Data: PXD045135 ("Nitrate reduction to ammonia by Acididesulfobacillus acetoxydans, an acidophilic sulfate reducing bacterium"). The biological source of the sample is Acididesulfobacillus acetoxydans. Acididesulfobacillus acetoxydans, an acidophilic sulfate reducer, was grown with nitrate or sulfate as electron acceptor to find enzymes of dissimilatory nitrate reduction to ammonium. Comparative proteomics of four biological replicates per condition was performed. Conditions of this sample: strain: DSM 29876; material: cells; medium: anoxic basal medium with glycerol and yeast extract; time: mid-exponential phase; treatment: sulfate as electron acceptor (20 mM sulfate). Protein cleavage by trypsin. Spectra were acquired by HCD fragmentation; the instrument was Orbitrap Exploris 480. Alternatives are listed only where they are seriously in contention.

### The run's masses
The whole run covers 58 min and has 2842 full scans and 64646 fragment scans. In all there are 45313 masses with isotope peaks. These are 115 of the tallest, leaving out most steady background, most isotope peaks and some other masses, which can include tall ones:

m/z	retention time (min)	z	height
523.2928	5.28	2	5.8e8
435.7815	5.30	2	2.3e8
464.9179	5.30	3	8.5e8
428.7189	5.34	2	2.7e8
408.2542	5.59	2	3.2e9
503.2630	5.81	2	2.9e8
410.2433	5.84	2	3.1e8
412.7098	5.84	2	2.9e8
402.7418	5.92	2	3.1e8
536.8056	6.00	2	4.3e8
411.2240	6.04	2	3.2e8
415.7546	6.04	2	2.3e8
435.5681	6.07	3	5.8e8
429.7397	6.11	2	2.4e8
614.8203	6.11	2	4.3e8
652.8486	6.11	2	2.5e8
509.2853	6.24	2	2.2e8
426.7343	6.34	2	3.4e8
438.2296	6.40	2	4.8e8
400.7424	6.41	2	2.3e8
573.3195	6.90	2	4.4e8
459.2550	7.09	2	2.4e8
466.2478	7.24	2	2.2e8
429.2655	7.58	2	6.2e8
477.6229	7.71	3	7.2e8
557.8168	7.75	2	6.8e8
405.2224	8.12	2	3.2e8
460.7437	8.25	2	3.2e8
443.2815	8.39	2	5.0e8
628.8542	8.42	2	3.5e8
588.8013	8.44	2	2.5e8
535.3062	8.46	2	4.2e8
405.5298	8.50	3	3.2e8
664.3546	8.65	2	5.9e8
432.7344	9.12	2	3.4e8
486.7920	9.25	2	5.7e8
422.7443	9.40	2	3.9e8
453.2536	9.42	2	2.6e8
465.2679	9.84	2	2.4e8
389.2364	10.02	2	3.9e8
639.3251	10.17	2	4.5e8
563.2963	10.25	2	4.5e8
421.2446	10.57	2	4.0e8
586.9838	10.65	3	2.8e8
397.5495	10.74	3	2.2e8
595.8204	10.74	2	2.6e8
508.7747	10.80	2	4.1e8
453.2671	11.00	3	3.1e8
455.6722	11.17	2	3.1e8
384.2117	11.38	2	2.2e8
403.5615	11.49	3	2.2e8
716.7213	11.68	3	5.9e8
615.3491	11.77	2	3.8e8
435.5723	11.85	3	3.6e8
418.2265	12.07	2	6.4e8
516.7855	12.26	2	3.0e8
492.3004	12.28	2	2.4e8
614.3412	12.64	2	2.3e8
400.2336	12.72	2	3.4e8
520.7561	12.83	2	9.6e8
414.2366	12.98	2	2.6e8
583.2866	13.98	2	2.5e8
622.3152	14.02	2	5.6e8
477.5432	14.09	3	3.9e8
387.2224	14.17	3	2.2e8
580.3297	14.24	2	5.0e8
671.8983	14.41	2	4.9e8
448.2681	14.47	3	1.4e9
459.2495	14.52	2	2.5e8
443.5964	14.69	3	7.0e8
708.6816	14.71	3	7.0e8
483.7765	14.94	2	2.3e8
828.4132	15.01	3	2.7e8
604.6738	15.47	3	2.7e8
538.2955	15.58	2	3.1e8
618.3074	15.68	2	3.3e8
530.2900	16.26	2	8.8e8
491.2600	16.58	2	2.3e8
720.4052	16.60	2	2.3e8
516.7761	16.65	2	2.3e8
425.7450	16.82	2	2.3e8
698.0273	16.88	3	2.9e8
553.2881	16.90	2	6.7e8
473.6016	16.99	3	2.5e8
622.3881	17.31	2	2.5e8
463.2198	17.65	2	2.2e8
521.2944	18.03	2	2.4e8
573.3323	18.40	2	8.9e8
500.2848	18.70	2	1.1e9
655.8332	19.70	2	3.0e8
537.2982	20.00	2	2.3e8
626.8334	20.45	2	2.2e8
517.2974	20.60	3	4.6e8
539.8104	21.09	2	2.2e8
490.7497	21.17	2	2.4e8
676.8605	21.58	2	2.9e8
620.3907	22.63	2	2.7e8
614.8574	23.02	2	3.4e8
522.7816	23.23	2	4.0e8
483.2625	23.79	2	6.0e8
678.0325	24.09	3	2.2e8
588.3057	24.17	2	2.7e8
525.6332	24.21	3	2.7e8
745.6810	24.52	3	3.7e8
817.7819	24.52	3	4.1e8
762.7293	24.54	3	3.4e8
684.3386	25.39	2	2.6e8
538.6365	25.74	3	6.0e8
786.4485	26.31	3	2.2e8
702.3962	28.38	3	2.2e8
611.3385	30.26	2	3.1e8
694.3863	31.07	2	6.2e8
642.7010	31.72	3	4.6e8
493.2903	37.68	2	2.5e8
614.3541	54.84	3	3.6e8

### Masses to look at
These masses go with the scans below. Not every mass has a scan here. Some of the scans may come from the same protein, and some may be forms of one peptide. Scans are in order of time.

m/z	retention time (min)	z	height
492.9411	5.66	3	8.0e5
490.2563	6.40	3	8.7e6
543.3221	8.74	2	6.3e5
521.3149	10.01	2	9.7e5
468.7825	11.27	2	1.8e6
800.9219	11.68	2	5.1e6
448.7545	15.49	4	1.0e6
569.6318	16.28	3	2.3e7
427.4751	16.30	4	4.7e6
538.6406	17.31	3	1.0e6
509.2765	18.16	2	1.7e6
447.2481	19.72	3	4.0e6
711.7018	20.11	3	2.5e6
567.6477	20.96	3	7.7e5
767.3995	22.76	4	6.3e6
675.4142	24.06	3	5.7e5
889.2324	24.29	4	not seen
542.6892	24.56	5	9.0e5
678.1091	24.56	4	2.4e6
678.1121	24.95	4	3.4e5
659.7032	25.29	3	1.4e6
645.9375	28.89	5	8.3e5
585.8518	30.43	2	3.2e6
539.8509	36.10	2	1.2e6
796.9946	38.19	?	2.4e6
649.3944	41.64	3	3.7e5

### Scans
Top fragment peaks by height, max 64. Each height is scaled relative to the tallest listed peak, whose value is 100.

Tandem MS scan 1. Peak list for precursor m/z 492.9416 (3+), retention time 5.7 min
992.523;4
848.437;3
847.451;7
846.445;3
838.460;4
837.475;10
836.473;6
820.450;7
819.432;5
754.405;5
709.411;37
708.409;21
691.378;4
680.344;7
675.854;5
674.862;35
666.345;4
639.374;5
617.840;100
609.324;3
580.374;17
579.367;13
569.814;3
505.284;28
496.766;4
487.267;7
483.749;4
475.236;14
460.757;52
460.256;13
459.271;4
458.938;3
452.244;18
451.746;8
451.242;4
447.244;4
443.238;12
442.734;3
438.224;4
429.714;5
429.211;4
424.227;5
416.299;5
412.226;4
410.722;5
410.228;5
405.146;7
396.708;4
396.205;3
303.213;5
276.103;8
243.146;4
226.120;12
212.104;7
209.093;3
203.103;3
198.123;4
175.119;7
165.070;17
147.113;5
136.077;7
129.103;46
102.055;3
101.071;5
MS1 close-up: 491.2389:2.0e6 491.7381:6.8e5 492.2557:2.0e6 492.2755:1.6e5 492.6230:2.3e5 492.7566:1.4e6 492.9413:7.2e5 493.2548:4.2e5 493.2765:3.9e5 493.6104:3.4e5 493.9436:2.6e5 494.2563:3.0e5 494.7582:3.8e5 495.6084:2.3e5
Likeliest peptide: KNPQPPREQGGLR (confidence 0.90)
From: Stage 0 sporulation protein A homolog (DEACI_0040, A0A8S0W1K0)
Peak labels:
| m/z | ion |
|---|---|
| 101.071 | immonium Q |
| 102.055 | immonium E |
| 175.119 | y1 |
| 226.120 | b2-NH3 |
| 243.146 | b2 |
| 412.226 | y11+++ |
| 487.267 | p-NH3+++ |
| 496.766 | y9-NH3++ |
| 505.284 | y9++ |
| 609.324 | y11-NH3++ |
| 617.840 | y11++ |
| 666.345 | y12-NH3++ |
| 674.862 | y12++ |

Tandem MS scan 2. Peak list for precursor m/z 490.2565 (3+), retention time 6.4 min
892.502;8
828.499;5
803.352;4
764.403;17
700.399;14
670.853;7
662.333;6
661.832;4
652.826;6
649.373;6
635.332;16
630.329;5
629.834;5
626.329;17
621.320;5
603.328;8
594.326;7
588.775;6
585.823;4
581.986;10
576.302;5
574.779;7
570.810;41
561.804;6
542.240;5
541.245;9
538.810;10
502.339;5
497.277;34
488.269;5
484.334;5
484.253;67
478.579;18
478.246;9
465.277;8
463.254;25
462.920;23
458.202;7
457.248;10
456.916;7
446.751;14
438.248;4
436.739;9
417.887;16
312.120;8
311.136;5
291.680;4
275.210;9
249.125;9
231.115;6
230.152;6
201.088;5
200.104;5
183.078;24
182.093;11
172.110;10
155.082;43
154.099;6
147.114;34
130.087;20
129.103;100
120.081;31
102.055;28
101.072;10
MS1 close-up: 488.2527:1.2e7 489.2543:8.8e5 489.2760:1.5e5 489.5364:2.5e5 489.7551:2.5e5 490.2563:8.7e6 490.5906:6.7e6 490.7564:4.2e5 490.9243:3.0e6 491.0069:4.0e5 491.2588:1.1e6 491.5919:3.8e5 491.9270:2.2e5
Likeliest peptide: QAEFTKDM[Oxidation]NLKK (confidence 0.99)
From: Flotillin, C-terminal domain protein (DEACI_0823, A0A8S0WWC2)
Peak labels:
| m/z | ion |
|---|---|
| 101.072 | a1 |
| 102.055 | immonium E |
| 120.081 | immonium F |
| 129.103 | y1-H2O |
| 130.087 | y1-NH3 |
| 147.114 | y1 |
| 172.110 | a2 |
| 182.093 | b2-H2O |
| 183.078 | b2-NH3 |
| 200.104 | b2 |
| 201.088 | int(AE) |
| 230.152 | int(TK) |
| 231.115 | int(FT-H2O) |
| 249.125 | int(FT) |
| 275.210 | y2 |
| 311.136 | b3-H2O |
| 312.120 | b3-NH3 |
| 446.751 | y7++ |
| 458.202 | b4-H2O |
| 465.277 | y8-CH4SO++ |
| 484.253 | p-H2O+++ |
| 488.269 | y8-H2O++ |
| 497.277 | y8++ |
| 502.339 | y4 |
| 538.810 | y9-CH4SO++ |
| 541.245 | b9++ |
| 561.804 | y9-H2O++ |
| 570.810 | y9++ |
| 588.775 | b10-H2O++ |
| 626.329 | y10-H2O++ |
| 635.332 | y10++ |
| 649.373 | y5 |
| 652.826 | b11-H2O++ |
| 661.832 | b11++ |
| 662.333 | y11-NH3++ |
| 670.853 | y11++ |
| 700.399 | y6-CH4SO |
| 764.403 | y6 |
| 803.352 | b7-NH3 |
| 828.499 | y7-CH4SO |
| 892.502 | y7 |

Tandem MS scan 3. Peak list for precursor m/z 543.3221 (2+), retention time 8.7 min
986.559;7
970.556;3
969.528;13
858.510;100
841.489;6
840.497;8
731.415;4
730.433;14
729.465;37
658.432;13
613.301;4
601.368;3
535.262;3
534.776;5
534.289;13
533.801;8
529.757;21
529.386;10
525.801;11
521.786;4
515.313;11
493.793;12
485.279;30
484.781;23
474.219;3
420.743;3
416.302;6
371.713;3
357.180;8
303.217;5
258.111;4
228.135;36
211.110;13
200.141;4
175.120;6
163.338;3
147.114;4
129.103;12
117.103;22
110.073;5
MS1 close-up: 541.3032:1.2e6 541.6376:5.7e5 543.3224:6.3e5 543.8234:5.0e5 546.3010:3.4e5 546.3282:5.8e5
Likeliest peptide: VQEAEIIRK (confidence 0.99)
From: Flotillin, C-terminal domain protein (DEACI_0823, A0A8S0WWC2)
Peak labels:
| m/z | ion |
|---|---|
| 129.103 | y1-H2O |
| 147.114 | y1 |
| 200.141 | a2 |
| 211.110 | b2-NH3 |
| 228.135 | b2 |
| 258.111 | int(QE) |
| 303.217 | y2 |
| 357.180 | b3 |
| 416.302 | y3 |
| 484.781 | y8-H2O++ |
| 485.279 | y8-NH3++ |
| 493.793 | y8++ |
| 529.386 | y4 |
| 658.432 | y5 |
| 729.465 | y6 |
| 840.497 | y7-H2O |
| 841.489 | y7-NH3 |
| 858.510 | y7 |
| 986.559 | y8 |

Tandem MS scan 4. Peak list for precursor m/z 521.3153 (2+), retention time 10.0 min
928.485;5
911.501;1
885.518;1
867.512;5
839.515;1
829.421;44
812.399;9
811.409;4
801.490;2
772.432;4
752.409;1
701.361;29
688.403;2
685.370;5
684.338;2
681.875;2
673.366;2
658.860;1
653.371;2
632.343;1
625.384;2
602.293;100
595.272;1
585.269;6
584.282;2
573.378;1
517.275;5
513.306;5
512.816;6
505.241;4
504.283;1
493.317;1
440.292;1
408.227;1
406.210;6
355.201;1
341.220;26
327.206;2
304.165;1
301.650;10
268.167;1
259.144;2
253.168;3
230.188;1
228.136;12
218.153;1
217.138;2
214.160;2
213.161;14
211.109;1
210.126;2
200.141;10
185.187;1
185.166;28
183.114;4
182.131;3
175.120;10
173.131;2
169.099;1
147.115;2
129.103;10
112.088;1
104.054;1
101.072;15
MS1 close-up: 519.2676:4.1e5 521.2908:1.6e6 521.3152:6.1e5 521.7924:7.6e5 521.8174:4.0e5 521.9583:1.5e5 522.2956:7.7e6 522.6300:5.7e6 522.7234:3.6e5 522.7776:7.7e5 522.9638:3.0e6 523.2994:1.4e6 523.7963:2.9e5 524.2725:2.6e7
Likeliest peptide: LRVQQIER (confidence 0.90)
From: Flotillin, C-terminal domain protein (DEACI_0823, A0A8S0WWC2)
Peak labels:
| m/z | ion |
|---|---|
| 101.072 | immonium Q |
| 112.088 | immonium R-NH3 |
| 175.120 | y1 |
| 253.168 | b2-NH3 |
| 304.165 | y2 |
| 625.384 | b5 |
| 673.366 | y5 |
| 772.432 | y6 |
| 839.515 | a7 |
| 867.512 | b7 |
| 911.501 | y7-NH3 |
Likely also present: IVQVPSNER, 2+, precursor 521.29. Ions: b2 213.161, b3 341.220, b4 440.292, y4 505.241, y5 602.293, y6 701.361, y7 829.421

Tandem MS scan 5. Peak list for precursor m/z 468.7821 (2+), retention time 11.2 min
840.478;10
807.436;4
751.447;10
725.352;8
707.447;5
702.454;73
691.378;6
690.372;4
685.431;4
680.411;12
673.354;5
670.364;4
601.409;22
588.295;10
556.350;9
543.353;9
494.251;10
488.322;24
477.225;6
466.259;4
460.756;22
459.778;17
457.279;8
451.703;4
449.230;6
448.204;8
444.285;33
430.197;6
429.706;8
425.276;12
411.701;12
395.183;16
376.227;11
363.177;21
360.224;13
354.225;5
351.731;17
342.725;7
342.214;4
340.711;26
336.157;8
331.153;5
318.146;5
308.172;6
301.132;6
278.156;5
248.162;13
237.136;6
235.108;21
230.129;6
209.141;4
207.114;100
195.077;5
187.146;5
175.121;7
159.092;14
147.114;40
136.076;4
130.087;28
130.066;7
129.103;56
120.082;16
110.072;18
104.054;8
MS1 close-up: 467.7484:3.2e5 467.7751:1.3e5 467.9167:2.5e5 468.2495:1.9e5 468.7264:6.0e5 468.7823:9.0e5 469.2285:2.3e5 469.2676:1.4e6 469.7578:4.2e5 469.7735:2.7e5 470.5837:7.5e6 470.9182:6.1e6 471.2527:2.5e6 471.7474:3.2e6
Likeliest peptide: SFTIKNVK (confidence 0.99)
From: Flotillin, C-terminal domain protein (DEACI_0823, A0A8S0WWC2)
Peak labels:
| m/z | ion |
|---|---|
| 120.082 | immonium F |
| 129.103 | y1-H2O |
| 130.087 | y1-NH3 |
| 147.114 | y1 |
| 207.114 | a2 |
| 235.108 | b2 |
| 318.146 | b3-H2O |
| 336.157 | b3 |
| 342.214 | y3-H2O |
| 342.725 | y6-H2O++ |
| 351.731 | y6++ |
| 360.224 | y3 |
| 457.279 | int(TIKN) |
| 459.778 | p-H2O++ |
| 488.322 | y4 |
| 601.409 | y5 |
| 685.431 | y6-NH3 |
| 691.378 | b6 |
| 702.454 | y6 |
Likely also present: WAHVPVTK, 2+, precursor 469.27. Ions: y2 248.162, b3 395.183, y4 444.285, b4 494.251, y5 543.353, y6 680.411, b6 690.372, y7 751.447

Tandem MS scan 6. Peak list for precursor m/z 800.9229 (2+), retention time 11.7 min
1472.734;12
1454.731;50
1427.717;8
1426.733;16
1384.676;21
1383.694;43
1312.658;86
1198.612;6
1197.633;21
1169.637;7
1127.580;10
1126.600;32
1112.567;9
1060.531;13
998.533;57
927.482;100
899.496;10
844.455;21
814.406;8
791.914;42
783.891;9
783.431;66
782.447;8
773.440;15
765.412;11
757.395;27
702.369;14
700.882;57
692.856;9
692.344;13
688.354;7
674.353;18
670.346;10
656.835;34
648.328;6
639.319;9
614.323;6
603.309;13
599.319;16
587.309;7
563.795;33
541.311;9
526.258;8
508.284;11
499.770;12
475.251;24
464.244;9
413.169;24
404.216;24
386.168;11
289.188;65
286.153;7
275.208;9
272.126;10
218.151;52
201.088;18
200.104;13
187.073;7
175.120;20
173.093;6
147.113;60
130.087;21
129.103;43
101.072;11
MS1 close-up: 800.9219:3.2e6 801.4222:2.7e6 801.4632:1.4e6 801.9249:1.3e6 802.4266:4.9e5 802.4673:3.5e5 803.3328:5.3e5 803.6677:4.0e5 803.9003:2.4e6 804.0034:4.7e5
Likeliest peptide: AEALRSEGLAQADAAK (confidence 0.99)
From: Flotillin, C-terminal domain protein (DEACI_0823, A0A8S0WWC2)
Peak labels:
| m/z | ion |
|---|---|
| 101.072 | immonium Q |
| 129.103 | y1-H2O |
| 130.087 | y1-NH3 |
| 147.113 | y1 |
| 173.093 | a2 |
| 187.073 | int(EG) |
| 200.104 | int(AQ) |
| 201.088 | b2 |
| 218.151 | y2 |
| 272.126 | b3 |
| 289.188 | y3 |
| 386.168 | int(AQAD) |
| 404.216 | y4 |
| 464.244 | b9++ |
| 475.251 | y5 |
| 499.770 | b10++ |
| 541.311 | b5 |
| 563.795 | b11++ |
| 599.319 | b12++ |
| 603.309 | y6 |
| 648.328 | b13-NH3++ |
| 656.835 | b13++ |
| 674.353 | y7 |
| 692.344 | b14++ |
| 700.882 | y14++ |
| 757.395 | b7 |
| 765.412 | y15++ |
| 791.914 | p-H2O++ |
| 814.406 | b8 |
| 844.455 | y9 |
| 899.496 | a9 |
| 927.482 | b9 |
| 998.533 | b10 |
| 1060.531 | y11 |
| 1126.600 | b11 |
| 1169.637 | a12 |
| 1197.633 | b12 |
| 1198.612 | y12-H2O |
| 1312.658 | b13 |
| 1383.694 | b14 |
| 1426.733 | a15 |
| 1454.731 | b15 |

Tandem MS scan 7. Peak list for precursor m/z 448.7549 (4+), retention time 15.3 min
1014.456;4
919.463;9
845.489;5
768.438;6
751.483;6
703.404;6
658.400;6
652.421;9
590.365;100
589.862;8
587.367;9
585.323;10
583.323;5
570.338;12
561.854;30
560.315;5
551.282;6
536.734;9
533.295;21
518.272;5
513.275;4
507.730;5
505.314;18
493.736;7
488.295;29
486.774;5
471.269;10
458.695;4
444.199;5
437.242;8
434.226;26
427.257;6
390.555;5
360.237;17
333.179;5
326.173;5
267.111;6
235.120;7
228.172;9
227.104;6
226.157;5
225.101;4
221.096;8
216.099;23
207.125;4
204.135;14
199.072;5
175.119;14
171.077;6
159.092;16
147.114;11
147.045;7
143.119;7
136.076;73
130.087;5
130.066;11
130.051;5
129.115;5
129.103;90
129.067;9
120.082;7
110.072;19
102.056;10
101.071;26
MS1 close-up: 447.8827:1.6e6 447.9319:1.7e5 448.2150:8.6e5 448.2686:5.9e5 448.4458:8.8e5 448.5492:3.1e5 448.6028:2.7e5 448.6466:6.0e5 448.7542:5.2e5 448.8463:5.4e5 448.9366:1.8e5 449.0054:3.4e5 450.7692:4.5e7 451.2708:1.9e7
Likeliest peptide: KVPDKTGYTVGIVTEGK (confidence 0.90)
From: Uncharacterized protein (DEACI_2483, A0A8S0WPB7)
Peak labels:
| m/z | ion |
|---|---|
| 102.056 | immonium E |
| 129.103 | y1-H2O |
| 130.087 | y1-NH3 |
| 136.076 | immonium Y |
| 147.114 | y1 |
| 204.135 | y2 |
| 228.172 | b2 |
| 333.179 | y3 |
| 434.226 | y4 |
| 533.295 | y5 |
| 703.404 | y7 |
Likely also present: GAEHPHLAQKPEVWAVQGKR, 5+, precursor 448.44. Ions: b2 129.067, y1 175.119, y3 360.237, y4 488.295, y5 587.367, y6 658.400

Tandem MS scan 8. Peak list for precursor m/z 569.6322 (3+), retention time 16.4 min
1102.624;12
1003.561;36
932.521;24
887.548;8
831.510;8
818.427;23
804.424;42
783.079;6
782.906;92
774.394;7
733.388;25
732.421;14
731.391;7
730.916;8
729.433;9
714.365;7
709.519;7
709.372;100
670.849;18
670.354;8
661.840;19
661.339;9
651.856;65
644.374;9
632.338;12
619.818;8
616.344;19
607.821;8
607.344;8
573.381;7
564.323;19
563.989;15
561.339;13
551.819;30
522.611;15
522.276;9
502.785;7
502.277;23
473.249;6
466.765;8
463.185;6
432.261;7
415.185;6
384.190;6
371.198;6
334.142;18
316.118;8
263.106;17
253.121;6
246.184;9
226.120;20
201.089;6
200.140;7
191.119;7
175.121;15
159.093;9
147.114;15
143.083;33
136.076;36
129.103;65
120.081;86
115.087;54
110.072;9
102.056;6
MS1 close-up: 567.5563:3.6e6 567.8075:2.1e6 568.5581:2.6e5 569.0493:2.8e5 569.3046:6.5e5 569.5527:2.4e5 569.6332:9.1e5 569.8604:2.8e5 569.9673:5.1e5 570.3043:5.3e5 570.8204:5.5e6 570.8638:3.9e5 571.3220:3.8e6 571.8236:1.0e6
Likeliest peptide: AAFDAEVAKATAEKER (confidence 0.99)
From: Flotillin, C-terminal domain protein (DEACI_0823, A0A8S0WWC2)
Peak labels:
| m/z | ion |
|---|---|
| 102.056 | immonium E |
| 115.087 | a2 |
| 120.081 | immonium F |
| 143.083 | b2 |
| 175.121 | y1 |
| 200.140 | int(AK) |
| 201.089 | int(AE) |
| 263.106 | int(FD) |
| 316.118 | int(DAE) |
| 334.142 | int(AFD) |
| 415.185 | int(DAEV) |
| 432.261 | y3 |
| 463.185 | int(FDAE) |
| 466.765 | y8++ |
| 473.249 | y13+++ |
| 502.277 | y9++ |
| 522.276 | y14+++ |
| 522.611 | y14+++ iso1 |
| 551.819 | y10++ |
| 607.344 | y11-H2O++ |
| 607.821 | y11-NH3++ |
| 616.344 | y11++ |
| 632.338 | y5 |
| 651.856 | y12++ |
| 709.372 | y13++ |
| 733.388 | y6 |
| 774.394 | y14-NH3++ |
| 782.906 | y14++ |
| 804.424 | y7 |
| 818.427 | y15++ |
| 932.521 | y8 |
| 1003.561 | y9 |
| 1102.624 | y10 |

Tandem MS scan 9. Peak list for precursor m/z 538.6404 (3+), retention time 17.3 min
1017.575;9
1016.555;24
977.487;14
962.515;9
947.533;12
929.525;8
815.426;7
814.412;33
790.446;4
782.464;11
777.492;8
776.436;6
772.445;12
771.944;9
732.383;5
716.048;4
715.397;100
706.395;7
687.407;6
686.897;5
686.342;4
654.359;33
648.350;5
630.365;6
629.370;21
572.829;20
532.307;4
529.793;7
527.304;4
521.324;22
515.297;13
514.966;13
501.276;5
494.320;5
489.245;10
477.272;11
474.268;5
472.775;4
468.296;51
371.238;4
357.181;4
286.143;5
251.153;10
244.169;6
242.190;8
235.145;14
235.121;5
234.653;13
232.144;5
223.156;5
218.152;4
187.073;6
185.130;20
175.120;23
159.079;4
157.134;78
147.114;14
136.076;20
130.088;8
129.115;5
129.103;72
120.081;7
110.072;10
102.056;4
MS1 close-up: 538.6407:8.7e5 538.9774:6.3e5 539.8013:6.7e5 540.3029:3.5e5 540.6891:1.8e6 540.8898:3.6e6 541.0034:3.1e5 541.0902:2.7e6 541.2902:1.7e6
Likeliest peptide: ALGDIKSFKGEPPVR (confidence 0.99)
From: Uncharacterized protein (DEACI_2483, A0A8S0WPB7)
Peak labels:
| m/z | ion |
|---|---|
| 102.056 | immonium E |
| 120.081 | immonium F |
| 129.115 | immonium R |
| 157.134 | a2 |
| 159.079 | int(GE-CO) |
| 175.120 | y1 |
| 185.130 | b2 |
| 187.073 | int(GE) |
| 234.653 | y4++ |
| 286.143 | int(LGD) |
| 357.181 | b4 |
| 371.238 | y3 |
| 468.296 | y4 |
| 572.829 | y10++ |
| 629.370 | y11++ |
| 654.359 | y6 |
| 686.897 | y12++ |
| 706.395 | y13-H2O++ |
| 715.397 | y13++ |
| 771.944 | y14++ |
| 772.445 | y14++ iso1 |
| 782.464 | y7 |
| 815.426 | b8-NH3 |
| 929.525 | y8 |
| 1016.555 | y9 |
| 1017.575 | b10 |

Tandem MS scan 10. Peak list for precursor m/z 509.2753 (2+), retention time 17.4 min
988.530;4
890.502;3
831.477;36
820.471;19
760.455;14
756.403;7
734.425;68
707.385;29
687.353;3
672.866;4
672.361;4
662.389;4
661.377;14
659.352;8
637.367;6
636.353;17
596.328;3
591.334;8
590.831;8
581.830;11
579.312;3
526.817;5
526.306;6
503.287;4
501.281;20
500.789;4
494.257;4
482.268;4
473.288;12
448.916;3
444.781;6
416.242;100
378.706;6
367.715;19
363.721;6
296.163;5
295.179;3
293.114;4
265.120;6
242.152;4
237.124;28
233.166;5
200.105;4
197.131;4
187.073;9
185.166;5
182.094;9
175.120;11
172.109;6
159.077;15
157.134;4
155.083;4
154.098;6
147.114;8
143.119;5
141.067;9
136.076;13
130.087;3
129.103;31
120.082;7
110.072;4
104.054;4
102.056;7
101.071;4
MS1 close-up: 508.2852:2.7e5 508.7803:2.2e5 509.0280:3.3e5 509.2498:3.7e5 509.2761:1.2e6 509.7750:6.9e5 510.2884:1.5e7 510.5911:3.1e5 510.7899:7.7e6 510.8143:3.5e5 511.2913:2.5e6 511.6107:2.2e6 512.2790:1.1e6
Likeliest peptide: GEPPVRYLS (confidence 0.99)
From: Uncharacterized protein (DEACI_2483, A0A8S0WPB7)
Peak labels:
| m/z | ion |
|---|---|
| 102.056 | immonium E |
| 136.076 | immonium Y |
| 159.077 | a2 |
| 187.073 | b2 |
| 197.131 | int(PV) |
| 367.715 | y6++ |
| 416.242 | y7++ |
| 636.353 | b6 |
| 637.367 | y5 |
| 734.425 | y6 |
| 831.477 | y7 |

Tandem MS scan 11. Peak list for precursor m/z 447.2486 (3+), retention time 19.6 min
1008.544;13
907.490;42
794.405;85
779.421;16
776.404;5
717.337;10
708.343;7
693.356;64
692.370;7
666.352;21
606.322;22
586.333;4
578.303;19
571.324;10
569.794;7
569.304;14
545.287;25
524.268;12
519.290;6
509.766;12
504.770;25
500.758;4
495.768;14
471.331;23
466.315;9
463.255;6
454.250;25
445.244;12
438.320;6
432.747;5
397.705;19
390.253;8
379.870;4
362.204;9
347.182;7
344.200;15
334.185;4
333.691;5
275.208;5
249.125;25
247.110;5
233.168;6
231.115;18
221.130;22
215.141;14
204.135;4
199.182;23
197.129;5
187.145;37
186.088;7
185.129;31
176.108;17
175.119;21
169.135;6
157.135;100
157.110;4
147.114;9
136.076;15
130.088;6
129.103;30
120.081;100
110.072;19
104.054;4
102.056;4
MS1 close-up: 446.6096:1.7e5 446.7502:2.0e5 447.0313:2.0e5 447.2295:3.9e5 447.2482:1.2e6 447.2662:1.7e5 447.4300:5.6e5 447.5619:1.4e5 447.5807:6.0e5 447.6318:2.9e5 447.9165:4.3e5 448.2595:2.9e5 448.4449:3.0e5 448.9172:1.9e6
Likeliest peptide: ALFTLTSSESKR (confidence 0.99)
From: Uncharacterized protein (DEACI_2483, A0A8S0WPB7)
Peak labels:
| m/z | ion |
|---|---|
| 102.056 | immonium E |
| 120.081 | immonium F |
| 157.110 | y1-H2O |
| 157.135 | a2 |
| 175.119 | y1 |
| 185.129 | b2 |
| 187.145 | int(TL-CO) |
| 197.129 | int(TL-H2O) |
| 215.141 | int(TL) |
| 221.130 | int(FT-CO) |
| 231.115 | int(FT-H2O) |
| 249.125 | int(FT) |
| 347.182 | y6++ |
| 390.253 | y3 |
| 397.705 | y7++ |
| 445.244 | y8-H2O++ |
| 454.250 | y8++ |
| 463.255 | int(FTLT) |
| 495.768 | y9-H2O++ |
| 504.770 | y9++ |
| 519.290 | y4 |
| 569.304 | y10-H2O++ |
| 569.794 | y10-NH3++ |
| 578.303 | y10++ |
| 606.322 | y5 |
| 693.356 | y6 |
| 794.405 | y7 |
| 907.490 | y8 |
| 1008.544 | y9 |

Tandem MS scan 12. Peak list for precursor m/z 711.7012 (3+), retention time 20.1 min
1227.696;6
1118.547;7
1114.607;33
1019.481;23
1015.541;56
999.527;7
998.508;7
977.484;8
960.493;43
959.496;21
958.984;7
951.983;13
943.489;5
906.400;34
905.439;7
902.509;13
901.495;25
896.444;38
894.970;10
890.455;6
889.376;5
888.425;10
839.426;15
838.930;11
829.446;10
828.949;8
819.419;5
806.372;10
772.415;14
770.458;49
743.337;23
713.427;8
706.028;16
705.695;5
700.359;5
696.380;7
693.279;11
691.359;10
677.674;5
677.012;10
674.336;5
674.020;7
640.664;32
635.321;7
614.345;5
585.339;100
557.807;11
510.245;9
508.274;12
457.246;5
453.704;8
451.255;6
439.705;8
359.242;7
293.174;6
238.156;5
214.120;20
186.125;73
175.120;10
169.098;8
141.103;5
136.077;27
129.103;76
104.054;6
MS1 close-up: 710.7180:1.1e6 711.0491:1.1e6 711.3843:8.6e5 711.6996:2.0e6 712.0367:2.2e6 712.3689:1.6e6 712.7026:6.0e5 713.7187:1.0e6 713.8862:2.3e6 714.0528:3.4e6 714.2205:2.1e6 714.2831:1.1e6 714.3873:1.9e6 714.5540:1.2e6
Likeliest peptide: NVKDGNDYIVNMGKPEIAR (confidence 0.99)
From: Flotillin, C-terminal domain protein (DEACI_0823, A0A8S0WWC2)
Peak labels:
| m/z | ion |
|---|---|
| 104.054 | immonium M |
| 136.077 | immonium Y |
| 175.120 | y1 |
| 186.125 | a2 |
| 214.120 | b2 |
| 293.174 | y5++ |
| 359.242 | y3 |
| 451.255 | y8++ |
| 453.704 | b8++ |
| 457.246 | b4 |
| 508.274 | y9++ |
| 510.245 | b9++ |
| 557.807 | y10++ |
| 585.339 | y5 |
| 614.345 | y11++ |
| 640.664 | y17+++ |
| 705.695 | p-H2O+++ |
| 706.028 | p-NH3+++ |
| 713.427 | y6 |
| 743.337 | b7 |
| 770.458 | y7 |
| 838.930 | y15++ |
| 839.426 | y15++ iso1 |
| 889.376 | b8-NH3 |
| 896.444 | y16++ |
| 901.495 | y8 |
| 906.400 | b8 |
| 951.983 | y17-NH3++ |
| 960.493 | y17++ |
| 998.508 | y9-NH3 |
| 1015.541 | y9 |
| 1019.481 | b9 |
| 1114.607 | y10 |
| 1118.547 | b10 |
| 1227.696 | y11 |

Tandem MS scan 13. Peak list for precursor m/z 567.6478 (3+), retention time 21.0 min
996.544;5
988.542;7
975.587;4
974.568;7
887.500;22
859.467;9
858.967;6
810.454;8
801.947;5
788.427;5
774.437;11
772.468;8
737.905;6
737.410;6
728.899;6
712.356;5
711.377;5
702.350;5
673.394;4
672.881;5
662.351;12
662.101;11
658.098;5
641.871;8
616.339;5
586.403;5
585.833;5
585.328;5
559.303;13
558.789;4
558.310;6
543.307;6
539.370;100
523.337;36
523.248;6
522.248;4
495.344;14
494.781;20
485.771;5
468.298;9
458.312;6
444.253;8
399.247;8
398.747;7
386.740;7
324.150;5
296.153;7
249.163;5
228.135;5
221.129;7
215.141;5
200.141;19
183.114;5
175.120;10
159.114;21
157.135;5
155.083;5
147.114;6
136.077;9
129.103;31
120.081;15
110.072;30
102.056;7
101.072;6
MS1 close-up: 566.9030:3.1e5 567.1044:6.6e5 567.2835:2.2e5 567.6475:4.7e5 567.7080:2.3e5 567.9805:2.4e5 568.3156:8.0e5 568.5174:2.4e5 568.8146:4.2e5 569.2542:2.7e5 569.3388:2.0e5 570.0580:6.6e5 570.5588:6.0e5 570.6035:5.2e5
Likeliest peptide: NIELEQTVTQEKLR (confidence 0.90)
From: Flotillin, C-terminal domain protein (DEACI_0823, A0A8S0WWC2)
Peak labels:
| m/z | ion |
|---|---|
| 101.072 | immonium Q |
| 102.056 | immonium E |
| 175.120 | y1 |
| 200.141 | a2 |
| 228.135 | b2 |
| 543.307 | y9-NH3++ |
| 616.339 | y10++ |
| 672.881 | y11++ |
| 737.410 | y12++ |
| 737.905 | y12++ iso1 |
| 974.568 | y8 |

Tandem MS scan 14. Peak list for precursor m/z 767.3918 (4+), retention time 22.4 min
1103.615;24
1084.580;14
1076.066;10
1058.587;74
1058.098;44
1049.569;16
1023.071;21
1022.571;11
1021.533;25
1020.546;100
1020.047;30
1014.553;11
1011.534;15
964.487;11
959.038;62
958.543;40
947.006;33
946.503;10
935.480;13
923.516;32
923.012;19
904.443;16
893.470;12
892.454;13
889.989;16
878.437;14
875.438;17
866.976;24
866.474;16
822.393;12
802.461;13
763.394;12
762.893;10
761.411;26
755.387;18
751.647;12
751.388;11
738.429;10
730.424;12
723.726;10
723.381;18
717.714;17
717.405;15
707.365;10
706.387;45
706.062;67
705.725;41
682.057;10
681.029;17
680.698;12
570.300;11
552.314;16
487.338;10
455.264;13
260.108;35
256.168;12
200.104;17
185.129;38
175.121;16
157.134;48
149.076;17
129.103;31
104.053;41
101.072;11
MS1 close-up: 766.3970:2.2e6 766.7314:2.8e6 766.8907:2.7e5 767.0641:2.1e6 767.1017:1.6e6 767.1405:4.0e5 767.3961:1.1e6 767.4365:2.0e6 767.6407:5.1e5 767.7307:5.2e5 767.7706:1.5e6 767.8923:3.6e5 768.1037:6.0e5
Likeliest peptide: AGADQERVLAQTASEAKQAEFTKDM[Oxidation]NLK (confidence 0.60); alternatively anything else (confidence 0.40)
From: Flotillin, C-terminal domain protein (DEACI_0823, A0A8S0WWC2), if the peptide is right
Peak labels:
| m/z | ion |
|---|---|
| 101.072 | a2 |
| 104.053 | immonium M |
| 129.103 | y1-H2O |
| 200.104 | b3 |
| 570.300 | b11++ |
| 751.388 | p-CH4SO++++ |
| 755.387 | b15-H2O++ |
| 761.411 | y13-H2O++ |
| 762.893 | p-H2O++++ |
| 875.438 | y23+++ |
| 878.437 | y15++ |
| 964.487 | y17++ |
| 1011.534 | b10 |
Likely also present: AIAQAIEQKDKPYLQDLAKR, 3+, precursor 767.10. Ions: y1 175.121, b2 185.129, b3 256.168, b5 455.264, y4 487.338, y6 730.424

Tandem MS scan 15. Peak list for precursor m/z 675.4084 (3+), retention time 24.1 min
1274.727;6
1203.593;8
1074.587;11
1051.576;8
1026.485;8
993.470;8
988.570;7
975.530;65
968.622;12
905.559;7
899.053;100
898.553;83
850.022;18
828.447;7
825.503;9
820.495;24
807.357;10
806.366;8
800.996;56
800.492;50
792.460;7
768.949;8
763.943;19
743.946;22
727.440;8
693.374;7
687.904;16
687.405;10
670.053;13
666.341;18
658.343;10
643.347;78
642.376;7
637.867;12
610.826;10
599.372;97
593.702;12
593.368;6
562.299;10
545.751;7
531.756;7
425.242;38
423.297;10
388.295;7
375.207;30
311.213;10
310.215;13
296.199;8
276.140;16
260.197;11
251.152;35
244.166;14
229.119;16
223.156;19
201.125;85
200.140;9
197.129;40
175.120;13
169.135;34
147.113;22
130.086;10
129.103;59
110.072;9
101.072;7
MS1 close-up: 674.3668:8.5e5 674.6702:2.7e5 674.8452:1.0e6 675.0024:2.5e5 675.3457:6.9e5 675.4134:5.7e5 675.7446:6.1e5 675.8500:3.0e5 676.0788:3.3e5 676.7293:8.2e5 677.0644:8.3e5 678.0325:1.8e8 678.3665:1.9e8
Likeliest peptide: DIPVLLVSAKKEEVDKIK (confidence 0.99)
From: Stage 0 sporulation protein A homolog (DEACI_0904, A0A8S0WEL8)
Peak labels:
| m/z | ion |
|---|---|
| 129.103 | y1-H2O |
| 130.086 | y1-NH3 |
| 147.113 | y1 |
| 201.125 | a2 |
| 229.119 | b2 |
| 260.197 | y2 |
| 310.215 | int(IPV) |
| 388.295 | y3 |
| 423.297 | int(IPVL) |
| 425.242 | b4 |
| 599.372 | y16+++ |
| 637.867 | y11++ |
| 687.405 | y12++ |
| 687.904 | y12++ iso1 |
| 743.946 | y13++ |
| 800.492 | y14++ |
| 800.996 | y14++ iso1 |
| 850.022 | y15++ |
| 898.553 | y16++ |
| 899.053 | y16++ iso1 |
| 988.570 | y8 |
| 1274.727 | y11 |

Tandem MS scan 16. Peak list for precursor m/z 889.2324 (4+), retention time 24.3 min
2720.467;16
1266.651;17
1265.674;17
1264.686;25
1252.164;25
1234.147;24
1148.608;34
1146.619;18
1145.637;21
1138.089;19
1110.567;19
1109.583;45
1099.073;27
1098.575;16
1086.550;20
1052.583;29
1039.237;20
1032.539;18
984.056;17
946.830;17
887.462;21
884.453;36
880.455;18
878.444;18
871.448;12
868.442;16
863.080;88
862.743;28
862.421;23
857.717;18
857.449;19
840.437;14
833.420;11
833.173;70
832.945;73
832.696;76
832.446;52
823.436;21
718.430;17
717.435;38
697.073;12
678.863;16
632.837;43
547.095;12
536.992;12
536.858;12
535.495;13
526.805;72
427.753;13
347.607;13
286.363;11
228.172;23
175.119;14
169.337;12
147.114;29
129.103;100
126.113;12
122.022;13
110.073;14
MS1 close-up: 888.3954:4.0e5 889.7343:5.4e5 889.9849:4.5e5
Likeliest peptide: KVPDKTGYTVGIVTEGKTGLSSAPDPTHPFVVQK (confidence 0.90)
From: Uncharacterized protein (DEACI_2483, A0A8S0WPB7)
Peak labels:
| m/z | ion |
|---|---|
| 110.073 | immonium H |
| 129.103 | y1-H2O |
| 147.114 | y1 |
| 228.172 | b2 |
| 427.753 | y7++ |
| 526.805 | y9++ |
| 632.837 | y11++ |
| 717.435 | y6 |
| 823.436 | b16++ |
| 832.446 | y32++++ |
| 832.696 | y32++++ iso1 |
| 832.945 | y32++++ iso2 |
| 840.437 | y16++ |
| 1052.583 | y9 |
| 1098.575 | y21++ |
| 1099.073 | y21++ iso1 |
| 1109.583 | y32+++ |
| 1145.637 | b23++ |
| 1146.619 | b11 |
| 1264.686 | y11 |

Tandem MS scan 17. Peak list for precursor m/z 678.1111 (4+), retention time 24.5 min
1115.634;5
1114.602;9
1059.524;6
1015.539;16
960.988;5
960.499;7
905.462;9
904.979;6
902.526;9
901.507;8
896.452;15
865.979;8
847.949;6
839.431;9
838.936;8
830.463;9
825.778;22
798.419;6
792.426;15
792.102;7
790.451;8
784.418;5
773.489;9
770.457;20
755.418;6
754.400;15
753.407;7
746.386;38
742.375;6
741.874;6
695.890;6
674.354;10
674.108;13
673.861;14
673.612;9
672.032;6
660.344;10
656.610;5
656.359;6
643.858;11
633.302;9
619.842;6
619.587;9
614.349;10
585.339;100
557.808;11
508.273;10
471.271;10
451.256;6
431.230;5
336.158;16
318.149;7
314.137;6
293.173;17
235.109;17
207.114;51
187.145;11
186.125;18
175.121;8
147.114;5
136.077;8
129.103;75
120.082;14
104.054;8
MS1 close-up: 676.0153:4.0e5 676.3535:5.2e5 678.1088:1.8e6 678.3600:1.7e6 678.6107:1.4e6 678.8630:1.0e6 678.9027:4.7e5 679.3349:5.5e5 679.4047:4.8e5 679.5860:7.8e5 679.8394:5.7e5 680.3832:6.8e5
Relative to scan 12, the neutral mass is about 576.33 Da heavier. Shared peaks include scan 12's y9, y9++, y10, y10++, y11++, y15++, y16++ and y17++. Moved by the same mass, divided by the ion's charge: scan 12's b2 to 790.451 (b7 here), b8++ to 741.874 (b13++ here), b9++ to 798.419 (b14++ here).
Likeliest peptide: SFTIKNVKDGNDYIVNMGKPEIAR (confidence 0.99)
From: Flotillin, C-terminal domain protein (DEACI_0823, A0A8S0WWC2)
Peak labels:
| m/z | ion |
|---|---|
| 104.054 | immonium M |
| 120.082 | immonium F |
| 136.077 | immonium Y |
| 175.121 | y1 |
| 186.125 | int(GK) |
| 207.114 | a2 |
| 235.109 | b2 |
| 293.173 | y5++ |
| 318.149 | b3-H2O |
| 336.158 | b3 |
| 431.230 | b4-H2O |
| 451.256 | y8++ |
| 508.273 | y9++ |
| 557.808 | y10++ |
| 585.339 | y5 |
| 614.349 | y11++ |
| 619.587 | y22++++ |
| 619.842 | y22++++ iso1 |
| 656.359 | y23++++ |
| 656.610 | y23++++ iso1 |
| 660.344 | b12++ |
| 673.612 | p-H2O++++ |
| 673.861 | p-NH3++++ |
| 674.108 | p-NH3++++ iso1 |
| 674.354 | b6-NH3 |
| 695.890 | y12++ |
| 741.874 | b13++ |
| 742.375 | b13++ iso1 |
| 753.407 | y13++ |
| 754.400 | y20+++ |
| 770.457 | y7 |
| 784.418 | b21+++ |
| 790.451 | b7 |
| 792.102 | y21+++ |
| 798.419 | b14++ |
| 825.778 | y22+++ |
| 838.936 | y15++ |
| 839.431 | b15-NH3++ |
| 847.949 | b15++ |
| 896.452 | y16++ |
| 901.507 | y8 |
| 904.979 | b16++ |
| 960.499 | y17++ |
| 1015.539 | y9 |
| 1114.602 | y10 |

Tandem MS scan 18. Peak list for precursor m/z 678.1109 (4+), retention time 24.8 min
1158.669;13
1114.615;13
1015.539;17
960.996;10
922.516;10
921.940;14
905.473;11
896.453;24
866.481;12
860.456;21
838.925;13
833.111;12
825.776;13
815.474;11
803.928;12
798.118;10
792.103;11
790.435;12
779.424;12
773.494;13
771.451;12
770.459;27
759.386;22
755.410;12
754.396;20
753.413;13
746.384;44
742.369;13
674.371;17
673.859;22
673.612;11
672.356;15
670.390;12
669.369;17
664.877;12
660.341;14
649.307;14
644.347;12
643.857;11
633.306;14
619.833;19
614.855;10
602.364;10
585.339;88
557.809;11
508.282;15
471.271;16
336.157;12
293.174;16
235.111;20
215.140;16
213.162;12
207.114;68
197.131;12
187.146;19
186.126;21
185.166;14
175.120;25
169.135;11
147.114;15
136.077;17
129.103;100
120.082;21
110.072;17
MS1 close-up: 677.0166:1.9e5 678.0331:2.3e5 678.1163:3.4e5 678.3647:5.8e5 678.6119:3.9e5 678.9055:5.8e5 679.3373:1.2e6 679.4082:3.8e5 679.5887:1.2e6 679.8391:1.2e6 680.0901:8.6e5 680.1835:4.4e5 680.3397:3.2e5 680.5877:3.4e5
Same precursor as scan 17 and at about the same time. Shared peaks include that scan's y9, y10, y10++, y15++, y16++, y20+++, y21+++ and y22+++.
Likeliest peptide: SFTIKNVKDGNDYIVNMGKPEIAR (confidence 0.99)
From: Flotillin, C-terminal domain protein (DEACI_0823, A0A8S0WWC2)
Peak labels:
| m/z | ion |
|---|---|
| 120.082 | immonium F |
| 136.077 | immonium Y |
| 175.120 | y1 |
| 185.166 | int(IV-CO) |
| 186.126 | int(GK) |
| 187.146 | int(TI-CO) |
| 197.131 | int(TI-H2O) |
| 207.114 | a2 |
| 213.162 | int(IV) |
| 215.140 | int(TI) |
| 235.111 | b2 |
| 293.174 | y5++ |
| 336.157 | b3 |
| 508.282 | b9-H2O++ |
| 557.809 | y10++ |
| 585.339 | y5 |
| 660.341 | b12++ |
| 673.612 | p-H2O++++ |
| 673.859 | p-NH3++++ |
| 754.396 | y20+++ |
| 770.459 | y7 |
| 790.435 | b7 |
| 792.103 | y21+++ |
| 825.776 | y22+++ |
| 838.925 | y15++ |
| 896.453 | y16++ |
| 1015.539 | y9 |
| 1114.615 | y10 |

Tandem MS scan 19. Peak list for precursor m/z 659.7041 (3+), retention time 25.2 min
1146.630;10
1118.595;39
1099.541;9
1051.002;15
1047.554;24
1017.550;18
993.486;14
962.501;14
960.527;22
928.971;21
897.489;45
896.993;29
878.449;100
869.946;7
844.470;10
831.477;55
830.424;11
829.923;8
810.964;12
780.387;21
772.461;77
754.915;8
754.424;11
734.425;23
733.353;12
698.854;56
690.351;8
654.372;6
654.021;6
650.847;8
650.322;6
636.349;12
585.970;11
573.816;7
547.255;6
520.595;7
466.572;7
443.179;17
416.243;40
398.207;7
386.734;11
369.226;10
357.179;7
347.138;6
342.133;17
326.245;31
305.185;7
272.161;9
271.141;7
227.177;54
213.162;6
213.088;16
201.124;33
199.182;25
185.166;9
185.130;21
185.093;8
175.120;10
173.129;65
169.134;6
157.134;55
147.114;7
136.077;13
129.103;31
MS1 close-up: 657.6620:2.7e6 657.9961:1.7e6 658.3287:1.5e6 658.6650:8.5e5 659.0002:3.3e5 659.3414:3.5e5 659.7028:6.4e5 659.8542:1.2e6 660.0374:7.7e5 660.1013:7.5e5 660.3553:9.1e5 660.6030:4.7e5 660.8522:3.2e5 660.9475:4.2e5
Against scan 9, this peptide measures about 363.19 Da heavier. The peaks in common include that scan's b2 and b4. Moved by the same mass, divided by the ion's charge: scan 9's y3 to 734.425 (y6 here), y4 to 831.477 (y7 here), y4++ to 416.243 (y7++ here), y6 to 1017.550 (y9 here), y10++ to 754.424 (y13++ here).
Likeliest peptide: ALGDIKSFKGEPPVRYLS (confidence 0.90)
From: Uncharacterized protein (DEACI_2483, A0A8S0WPB7)
Peak labels:
| m/z | ion |
|---|---|
| 136.077 | immonium Y |
| 157.134 | a2 |
| 185.130 | b2 |
| 201.124 | y2-H2O |
| 357.179 | b4 |
| 416.243 | y7++ |
| 573.816 | b11++ |
| 654.021 | p-NH3+++ |
| 734.425 | y6 |
| 754.424 | y13++ |
| 810.964 | y14++ |
| 831.477 | y7 |
| 896.993 | y16++ |
| 897.489 | y16++ iso1 |
| 960.527 | y8 |
| 1017.550 | y9 |
| 1146.630 | b11 |
Likely also present: SIASGMPLSAVTGK, 2+, precursor 659.86. Ions: y1 147.114, b3 272.161, y3 305.185, b6 547.255, y8 772.461, y11 1047.554, y12 1118.595

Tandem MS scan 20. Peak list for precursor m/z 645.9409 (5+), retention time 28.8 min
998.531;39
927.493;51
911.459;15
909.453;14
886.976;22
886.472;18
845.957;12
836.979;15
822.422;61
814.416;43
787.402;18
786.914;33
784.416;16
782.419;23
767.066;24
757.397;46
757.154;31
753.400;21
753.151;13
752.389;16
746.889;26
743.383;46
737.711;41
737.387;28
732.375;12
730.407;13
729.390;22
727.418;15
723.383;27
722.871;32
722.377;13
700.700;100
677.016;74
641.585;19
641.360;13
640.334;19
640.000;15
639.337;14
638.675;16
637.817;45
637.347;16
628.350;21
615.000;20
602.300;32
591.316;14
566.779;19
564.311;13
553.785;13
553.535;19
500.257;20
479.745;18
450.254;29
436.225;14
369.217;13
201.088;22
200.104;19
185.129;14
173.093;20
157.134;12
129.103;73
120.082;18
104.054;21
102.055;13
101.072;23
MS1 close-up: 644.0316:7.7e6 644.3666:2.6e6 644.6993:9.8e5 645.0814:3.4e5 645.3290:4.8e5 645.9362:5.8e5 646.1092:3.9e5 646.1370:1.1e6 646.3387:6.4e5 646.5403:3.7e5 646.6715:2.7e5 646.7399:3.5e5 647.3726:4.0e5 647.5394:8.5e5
Relative to scan 6, the neutral mass is about 1624.84 Da heavier. Recurring here: scan 6's b2, b7, b8, b9 and b10.
Likeliest peptide: AEALRSEGLAQADAAKAQGLAAAEAERAAGMAR (confidence 0.99)
From: Flotillin, C-terminal domain protein (DEACI_0823, A0A8S0WWC2)
Peak labels:
| m/z | ion |
|---|---|
| 101.072 | immonium Q |
| 102.055 | immonium E |
| 104.054 | immonium M |
| 157.134 | int(AL-CO) |
| 173.093 | a2 |
| 185.129 | int(AL) |
| 200.104 | int(AQ) |
| 201.088 | b2 |
| 566.779 | y11++ |
| 591.316 | y18+++ |
| 602.300 | y12++ |
| 615.000 | y19+++ |
| 628.350 | b6 |
| 637.817 | y13++ |
| 638.675 | y20+++ |
| 677.016 | y21+++ |
| 700.700 | y22+++ |
| 722.377 | b23+++ |
| 722.871 | y15++ |
| 729.390 | a7 |
| 743.383 | y23+++ |
| 757.397 | b7 |
| 767.066 | y24+++ |
| 786.914 | y16++ |
| 814.416 | b8 |
| 822.422 | y17++ |
| 886.472 | y18++ |
| 886.976 | y18++ iso1 |
| 911.459 | b19-NH3++ |
| 927.493 | b9 |
| 998.531 | b10 |

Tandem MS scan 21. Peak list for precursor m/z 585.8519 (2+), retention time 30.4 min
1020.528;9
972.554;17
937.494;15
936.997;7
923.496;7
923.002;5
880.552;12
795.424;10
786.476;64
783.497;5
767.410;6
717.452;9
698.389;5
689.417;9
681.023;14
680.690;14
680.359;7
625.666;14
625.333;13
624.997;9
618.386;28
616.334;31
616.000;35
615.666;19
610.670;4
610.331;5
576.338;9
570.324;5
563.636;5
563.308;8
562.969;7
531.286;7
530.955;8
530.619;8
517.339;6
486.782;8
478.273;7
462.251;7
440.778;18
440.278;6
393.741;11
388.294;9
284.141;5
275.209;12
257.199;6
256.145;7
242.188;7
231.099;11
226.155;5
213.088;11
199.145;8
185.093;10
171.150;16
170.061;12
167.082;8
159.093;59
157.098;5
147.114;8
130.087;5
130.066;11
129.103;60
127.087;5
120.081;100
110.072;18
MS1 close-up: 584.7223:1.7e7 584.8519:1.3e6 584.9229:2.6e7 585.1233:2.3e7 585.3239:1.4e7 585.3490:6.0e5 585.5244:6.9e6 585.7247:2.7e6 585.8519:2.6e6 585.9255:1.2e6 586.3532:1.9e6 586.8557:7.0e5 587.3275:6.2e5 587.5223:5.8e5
Likeliest peptide: VVWPLIQTSK (confidence 0.99)
From: Flotillin, C-terminal domain protein (DEACI_0823, A0A8S0WWC2)
Peak labels:
| m/z | ion |
|---|---|
| 129.103 | y1-H2O |
| 130.087 | y1-NH3 |
| 147.114 | y1 |
| 159.093 | immonium W |
| 171.150 | a2 |
| 199.145 | b2 |
| 393.741 | y7++ |
| 478.273 | y8-NH3++ |
| 486.782 | y8++ |
| 576.338 | y5 |
| 689.417 | y6 |
| 786.476 | y7 |
| 972.554 | y8 |

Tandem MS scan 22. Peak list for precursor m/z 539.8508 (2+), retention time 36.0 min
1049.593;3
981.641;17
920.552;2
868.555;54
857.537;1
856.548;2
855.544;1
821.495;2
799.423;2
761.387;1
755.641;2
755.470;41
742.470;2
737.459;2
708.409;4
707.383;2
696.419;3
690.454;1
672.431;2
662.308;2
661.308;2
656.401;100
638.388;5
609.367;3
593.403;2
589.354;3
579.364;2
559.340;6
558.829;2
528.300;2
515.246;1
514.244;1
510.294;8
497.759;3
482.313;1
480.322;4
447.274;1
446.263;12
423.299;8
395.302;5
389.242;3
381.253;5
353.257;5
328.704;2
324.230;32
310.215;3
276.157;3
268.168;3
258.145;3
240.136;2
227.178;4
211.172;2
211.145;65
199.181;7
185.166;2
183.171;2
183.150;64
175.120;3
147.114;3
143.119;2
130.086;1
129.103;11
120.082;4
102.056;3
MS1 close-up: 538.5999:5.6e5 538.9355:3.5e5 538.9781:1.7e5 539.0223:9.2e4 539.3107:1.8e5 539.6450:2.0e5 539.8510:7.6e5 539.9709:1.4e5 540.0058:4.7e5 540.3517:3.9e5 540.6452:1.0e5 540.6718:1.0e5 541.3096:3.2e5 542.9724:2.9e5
Likeliest peptide: PLIVPIGLEK (confidence 0.99)
From: Uncharacterized protein (DEACI_2483, A0A8S0WPB7)
Peak labels:
| m/z | ion |
|---|---|
| 102.056 | immonium E |
| 129.103 | y1-H2O |
| 130.086 | y1-NH3 |
| 147.114 | y1 |
| 183.150 | a2 |
| 199.181 | int(LI-CO) |
| 211.145 | b2 |
| 227.178 | int(LI) |
| 258.145 | y2-H2O |
| 268.168 | int(PIG) |
| 276.157 | y2 |
| 310.215 | int(IVP) |
| 324.230 | b3 |
| 328.704 | y6++ |
| 381.253 | int(PIGL) |
| 389.242 | y3 |
| 395.302 | a4 |
| 423.299 | b4 |
| 446.263 | y4 |
| 482.313 | y9-H2O++ |
| 510.294 | int(PIGLE) |
| 638.388 | y6-H2O |
| 656.401 | y6 |
| 690.454 | b7 |
| 737.459 | y7-H2O |
| 755.470 | y7 |
| 868.555 | y8 |
| 981.641 | y9 |

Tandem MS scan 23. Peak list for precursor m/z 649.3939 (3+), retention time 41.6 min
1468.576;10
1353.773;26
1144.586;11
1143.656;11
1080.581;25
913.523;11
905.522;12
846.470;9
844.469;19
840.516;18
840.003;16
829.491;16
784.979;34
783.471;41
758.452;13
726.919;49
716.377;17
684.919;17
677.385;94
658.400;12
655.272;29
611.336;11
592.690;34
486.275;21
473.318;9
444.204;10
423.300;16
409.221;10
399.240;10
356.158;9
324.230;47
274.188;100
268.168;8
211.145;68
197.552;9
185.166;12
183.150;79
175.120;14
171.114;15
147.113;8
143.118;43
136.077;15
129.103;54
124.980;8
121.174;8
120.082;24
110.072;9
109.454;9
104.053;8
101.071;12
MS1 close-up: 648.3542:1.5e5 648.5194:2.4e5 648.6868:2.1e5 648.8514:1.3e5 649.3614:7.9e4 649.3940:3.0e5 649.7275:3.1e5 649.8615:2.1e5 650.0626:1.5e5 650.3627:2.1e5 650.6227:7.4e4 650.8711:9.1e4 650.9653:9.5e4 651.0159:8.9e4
Likeliest peptide: GIPLIVPIGLEKMVPDVR (confidence 0.99)
From: Uncharacterized protein (DEACI_2483, A0A8S0WPB7)
Peak labels:
| m/z | ion |
|---|---|
| 104.053 | immonium M |
| 143.118 | a2 |
| 171.114 | b2 |
| 175.120 | y1 |
| 183.150 | int(IP-CO) |
| 211.145 | int(IP) |
| 268.168 | b3 |
| 274.188 | y2 |
| 324.230 | int(IPL) |
| 423.300 | int(PLIV) |
| 486.275 | y4 |
| 592.690 | y16+++ |
| 677.385 | y12++ |
| 716.377 | y6 |
| 726.919 | y13++ |
| 783.471 | y14++ |
| 840.003 | y15++ |
| 844.469 | y7 |
| 1353.773 | y12 |
Likely also present: SPDPSGNPYLSLAVQLKAGLDGIKR, 4+, precursor 649.86. Ions: y4 473.318, b7 655.272, y7 758.452, y8 829.491

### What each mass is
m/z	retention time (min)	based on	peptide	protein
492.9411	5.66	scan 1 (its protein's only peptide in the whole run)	KNPQPPREQGGLR	Stage 0 sporulation protein A homolog (A0A8S0W1K0) (rests on one peptide)
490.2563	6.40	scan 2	QAEFTKDM[Oxidation]NLKK	Flotillin, C-terminal domain protein (A0A8S0WWC2)
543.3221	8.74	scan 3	VQEAEIIRK	Flotillin, C-terminal domain protein (A0A8S0WWC2)
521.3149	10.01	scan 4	LRVQQIER	Flotillin, C-terminal domain protein (A0A8S0WWC2)
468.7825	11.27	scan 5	SFTIKNVK	Flotillin, C-terminal domain protein (A0A8S0WWC2)
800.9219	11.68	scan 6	AEALRSEGLAQADAAK	Flotillin, C-terminal domain protein (A0A8S0WWC2)
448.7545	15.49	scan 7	KVPDKTGYTVGIVTEGK	Uncharacterized protein (A0A8S0WPB7)
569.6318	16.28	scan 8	AAFDAEVAKATAEKER	Flotillin, C-terminal domain protein (A0A8S0WWC2)
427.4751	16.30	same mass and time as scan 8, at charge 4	AAFDAEVAKATAEKER	Flotillin, C-terminal domain protein (A0A8S0WWC2)
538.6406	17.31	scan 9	ALGDIKSFKGEPPVR	Uncharacterized protein (A0A8S0WPB7)
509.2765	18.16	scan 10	GEPPVRYLS	Uncharacterized protein (A0A8S0WPB7)
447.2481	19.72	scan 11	ALFTLTSSESKR	Uncharacterized protein (A0A8S0WPB7)
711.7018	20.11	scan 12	NVKDGNDYIVNMGKPEIAR	Flotillin, C-terminal domain protein (A0A8S0WWC2)
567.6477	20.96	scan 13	NIELEQTVTQEKLR	Flotillin, C-terminal domain protein (A0A8S0WWC2)
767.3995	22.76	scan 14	AGADQERVLAQTASEAKQAEFTKDM[Oxidation]NLK (uncertain)	Flotillin, C-terminal domain protein (A0A8S0WWC2), if the peptide is right
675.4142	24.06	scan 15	DIPVLLVSAKKEEVDKIK	Stage 0 sporulation protein A homolog (A0A8S0WEL8)
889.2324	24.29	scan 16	KVPDKTGYTVGIVTEGKTGLSSAPDPTHPFVVQK	Uncharacterized protein (A0A8S0WPB7)
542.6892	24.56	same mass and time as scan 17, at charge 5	SFTIKNVKDGNDYIVNMGKPEIAR	Flotillin, C-terminal domain protein (A0A8S0WWC2)
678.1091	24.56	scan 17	SFTIKNVKDGNDYIVNMGKPEIAR	Flotillin, C-terminal domain protein (A0A8S0WWC2)
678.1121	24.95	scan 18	SFTIKNVKDGNDYIVNMGKPEIAR	Flotillin, C-terminal domain protein (A0A8S0WWC2)
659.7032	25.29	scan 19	ALGDIKSFKGEPPVRYLS	Uncharacterized protein (A0A8S0WPB7)
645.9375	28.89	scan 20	AEALRSEGLAQADAAKAQGLAAAEAERAAGMAR	Flotillin, C-terminal domain protein (A0A8S0WWC2)
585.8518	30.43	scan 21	VVWPLIQTSK	Flotillin, C-terminal domain protein (A0A8S0WWC2)
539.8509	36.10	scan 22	PLIVPIGLEK	Uncharacterized protein (A0A8S0WPB7)
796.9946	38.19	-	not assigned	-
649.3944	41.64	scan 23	GIPLIVPIGLEKMVPDVR	Uncharacterized protein (A0A8S0WPB7)

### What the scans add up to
- Scans 2, 3, 4, 5, 6, 8, 12, 13, 17, 18, 20 and 21: 11 peptides of Flotillin, C-terminal domain protein (DEACI_0823, A0A8S0WWC2). These scans cover residues 54-63, 172-195, 244-271, 277-296, 302-310 and 348-380 of its 504 residues. Scan 14 may belong here too.
- Scans 7, 9, 10, 11, 16, 19, 22 and 23: 8 peptides of Uncharacterized protein (DEACI_2483, A0A8S0WPB7). These scans cover residues 3-14, 54-87, 144-161 and 233-250 of its 250 residues.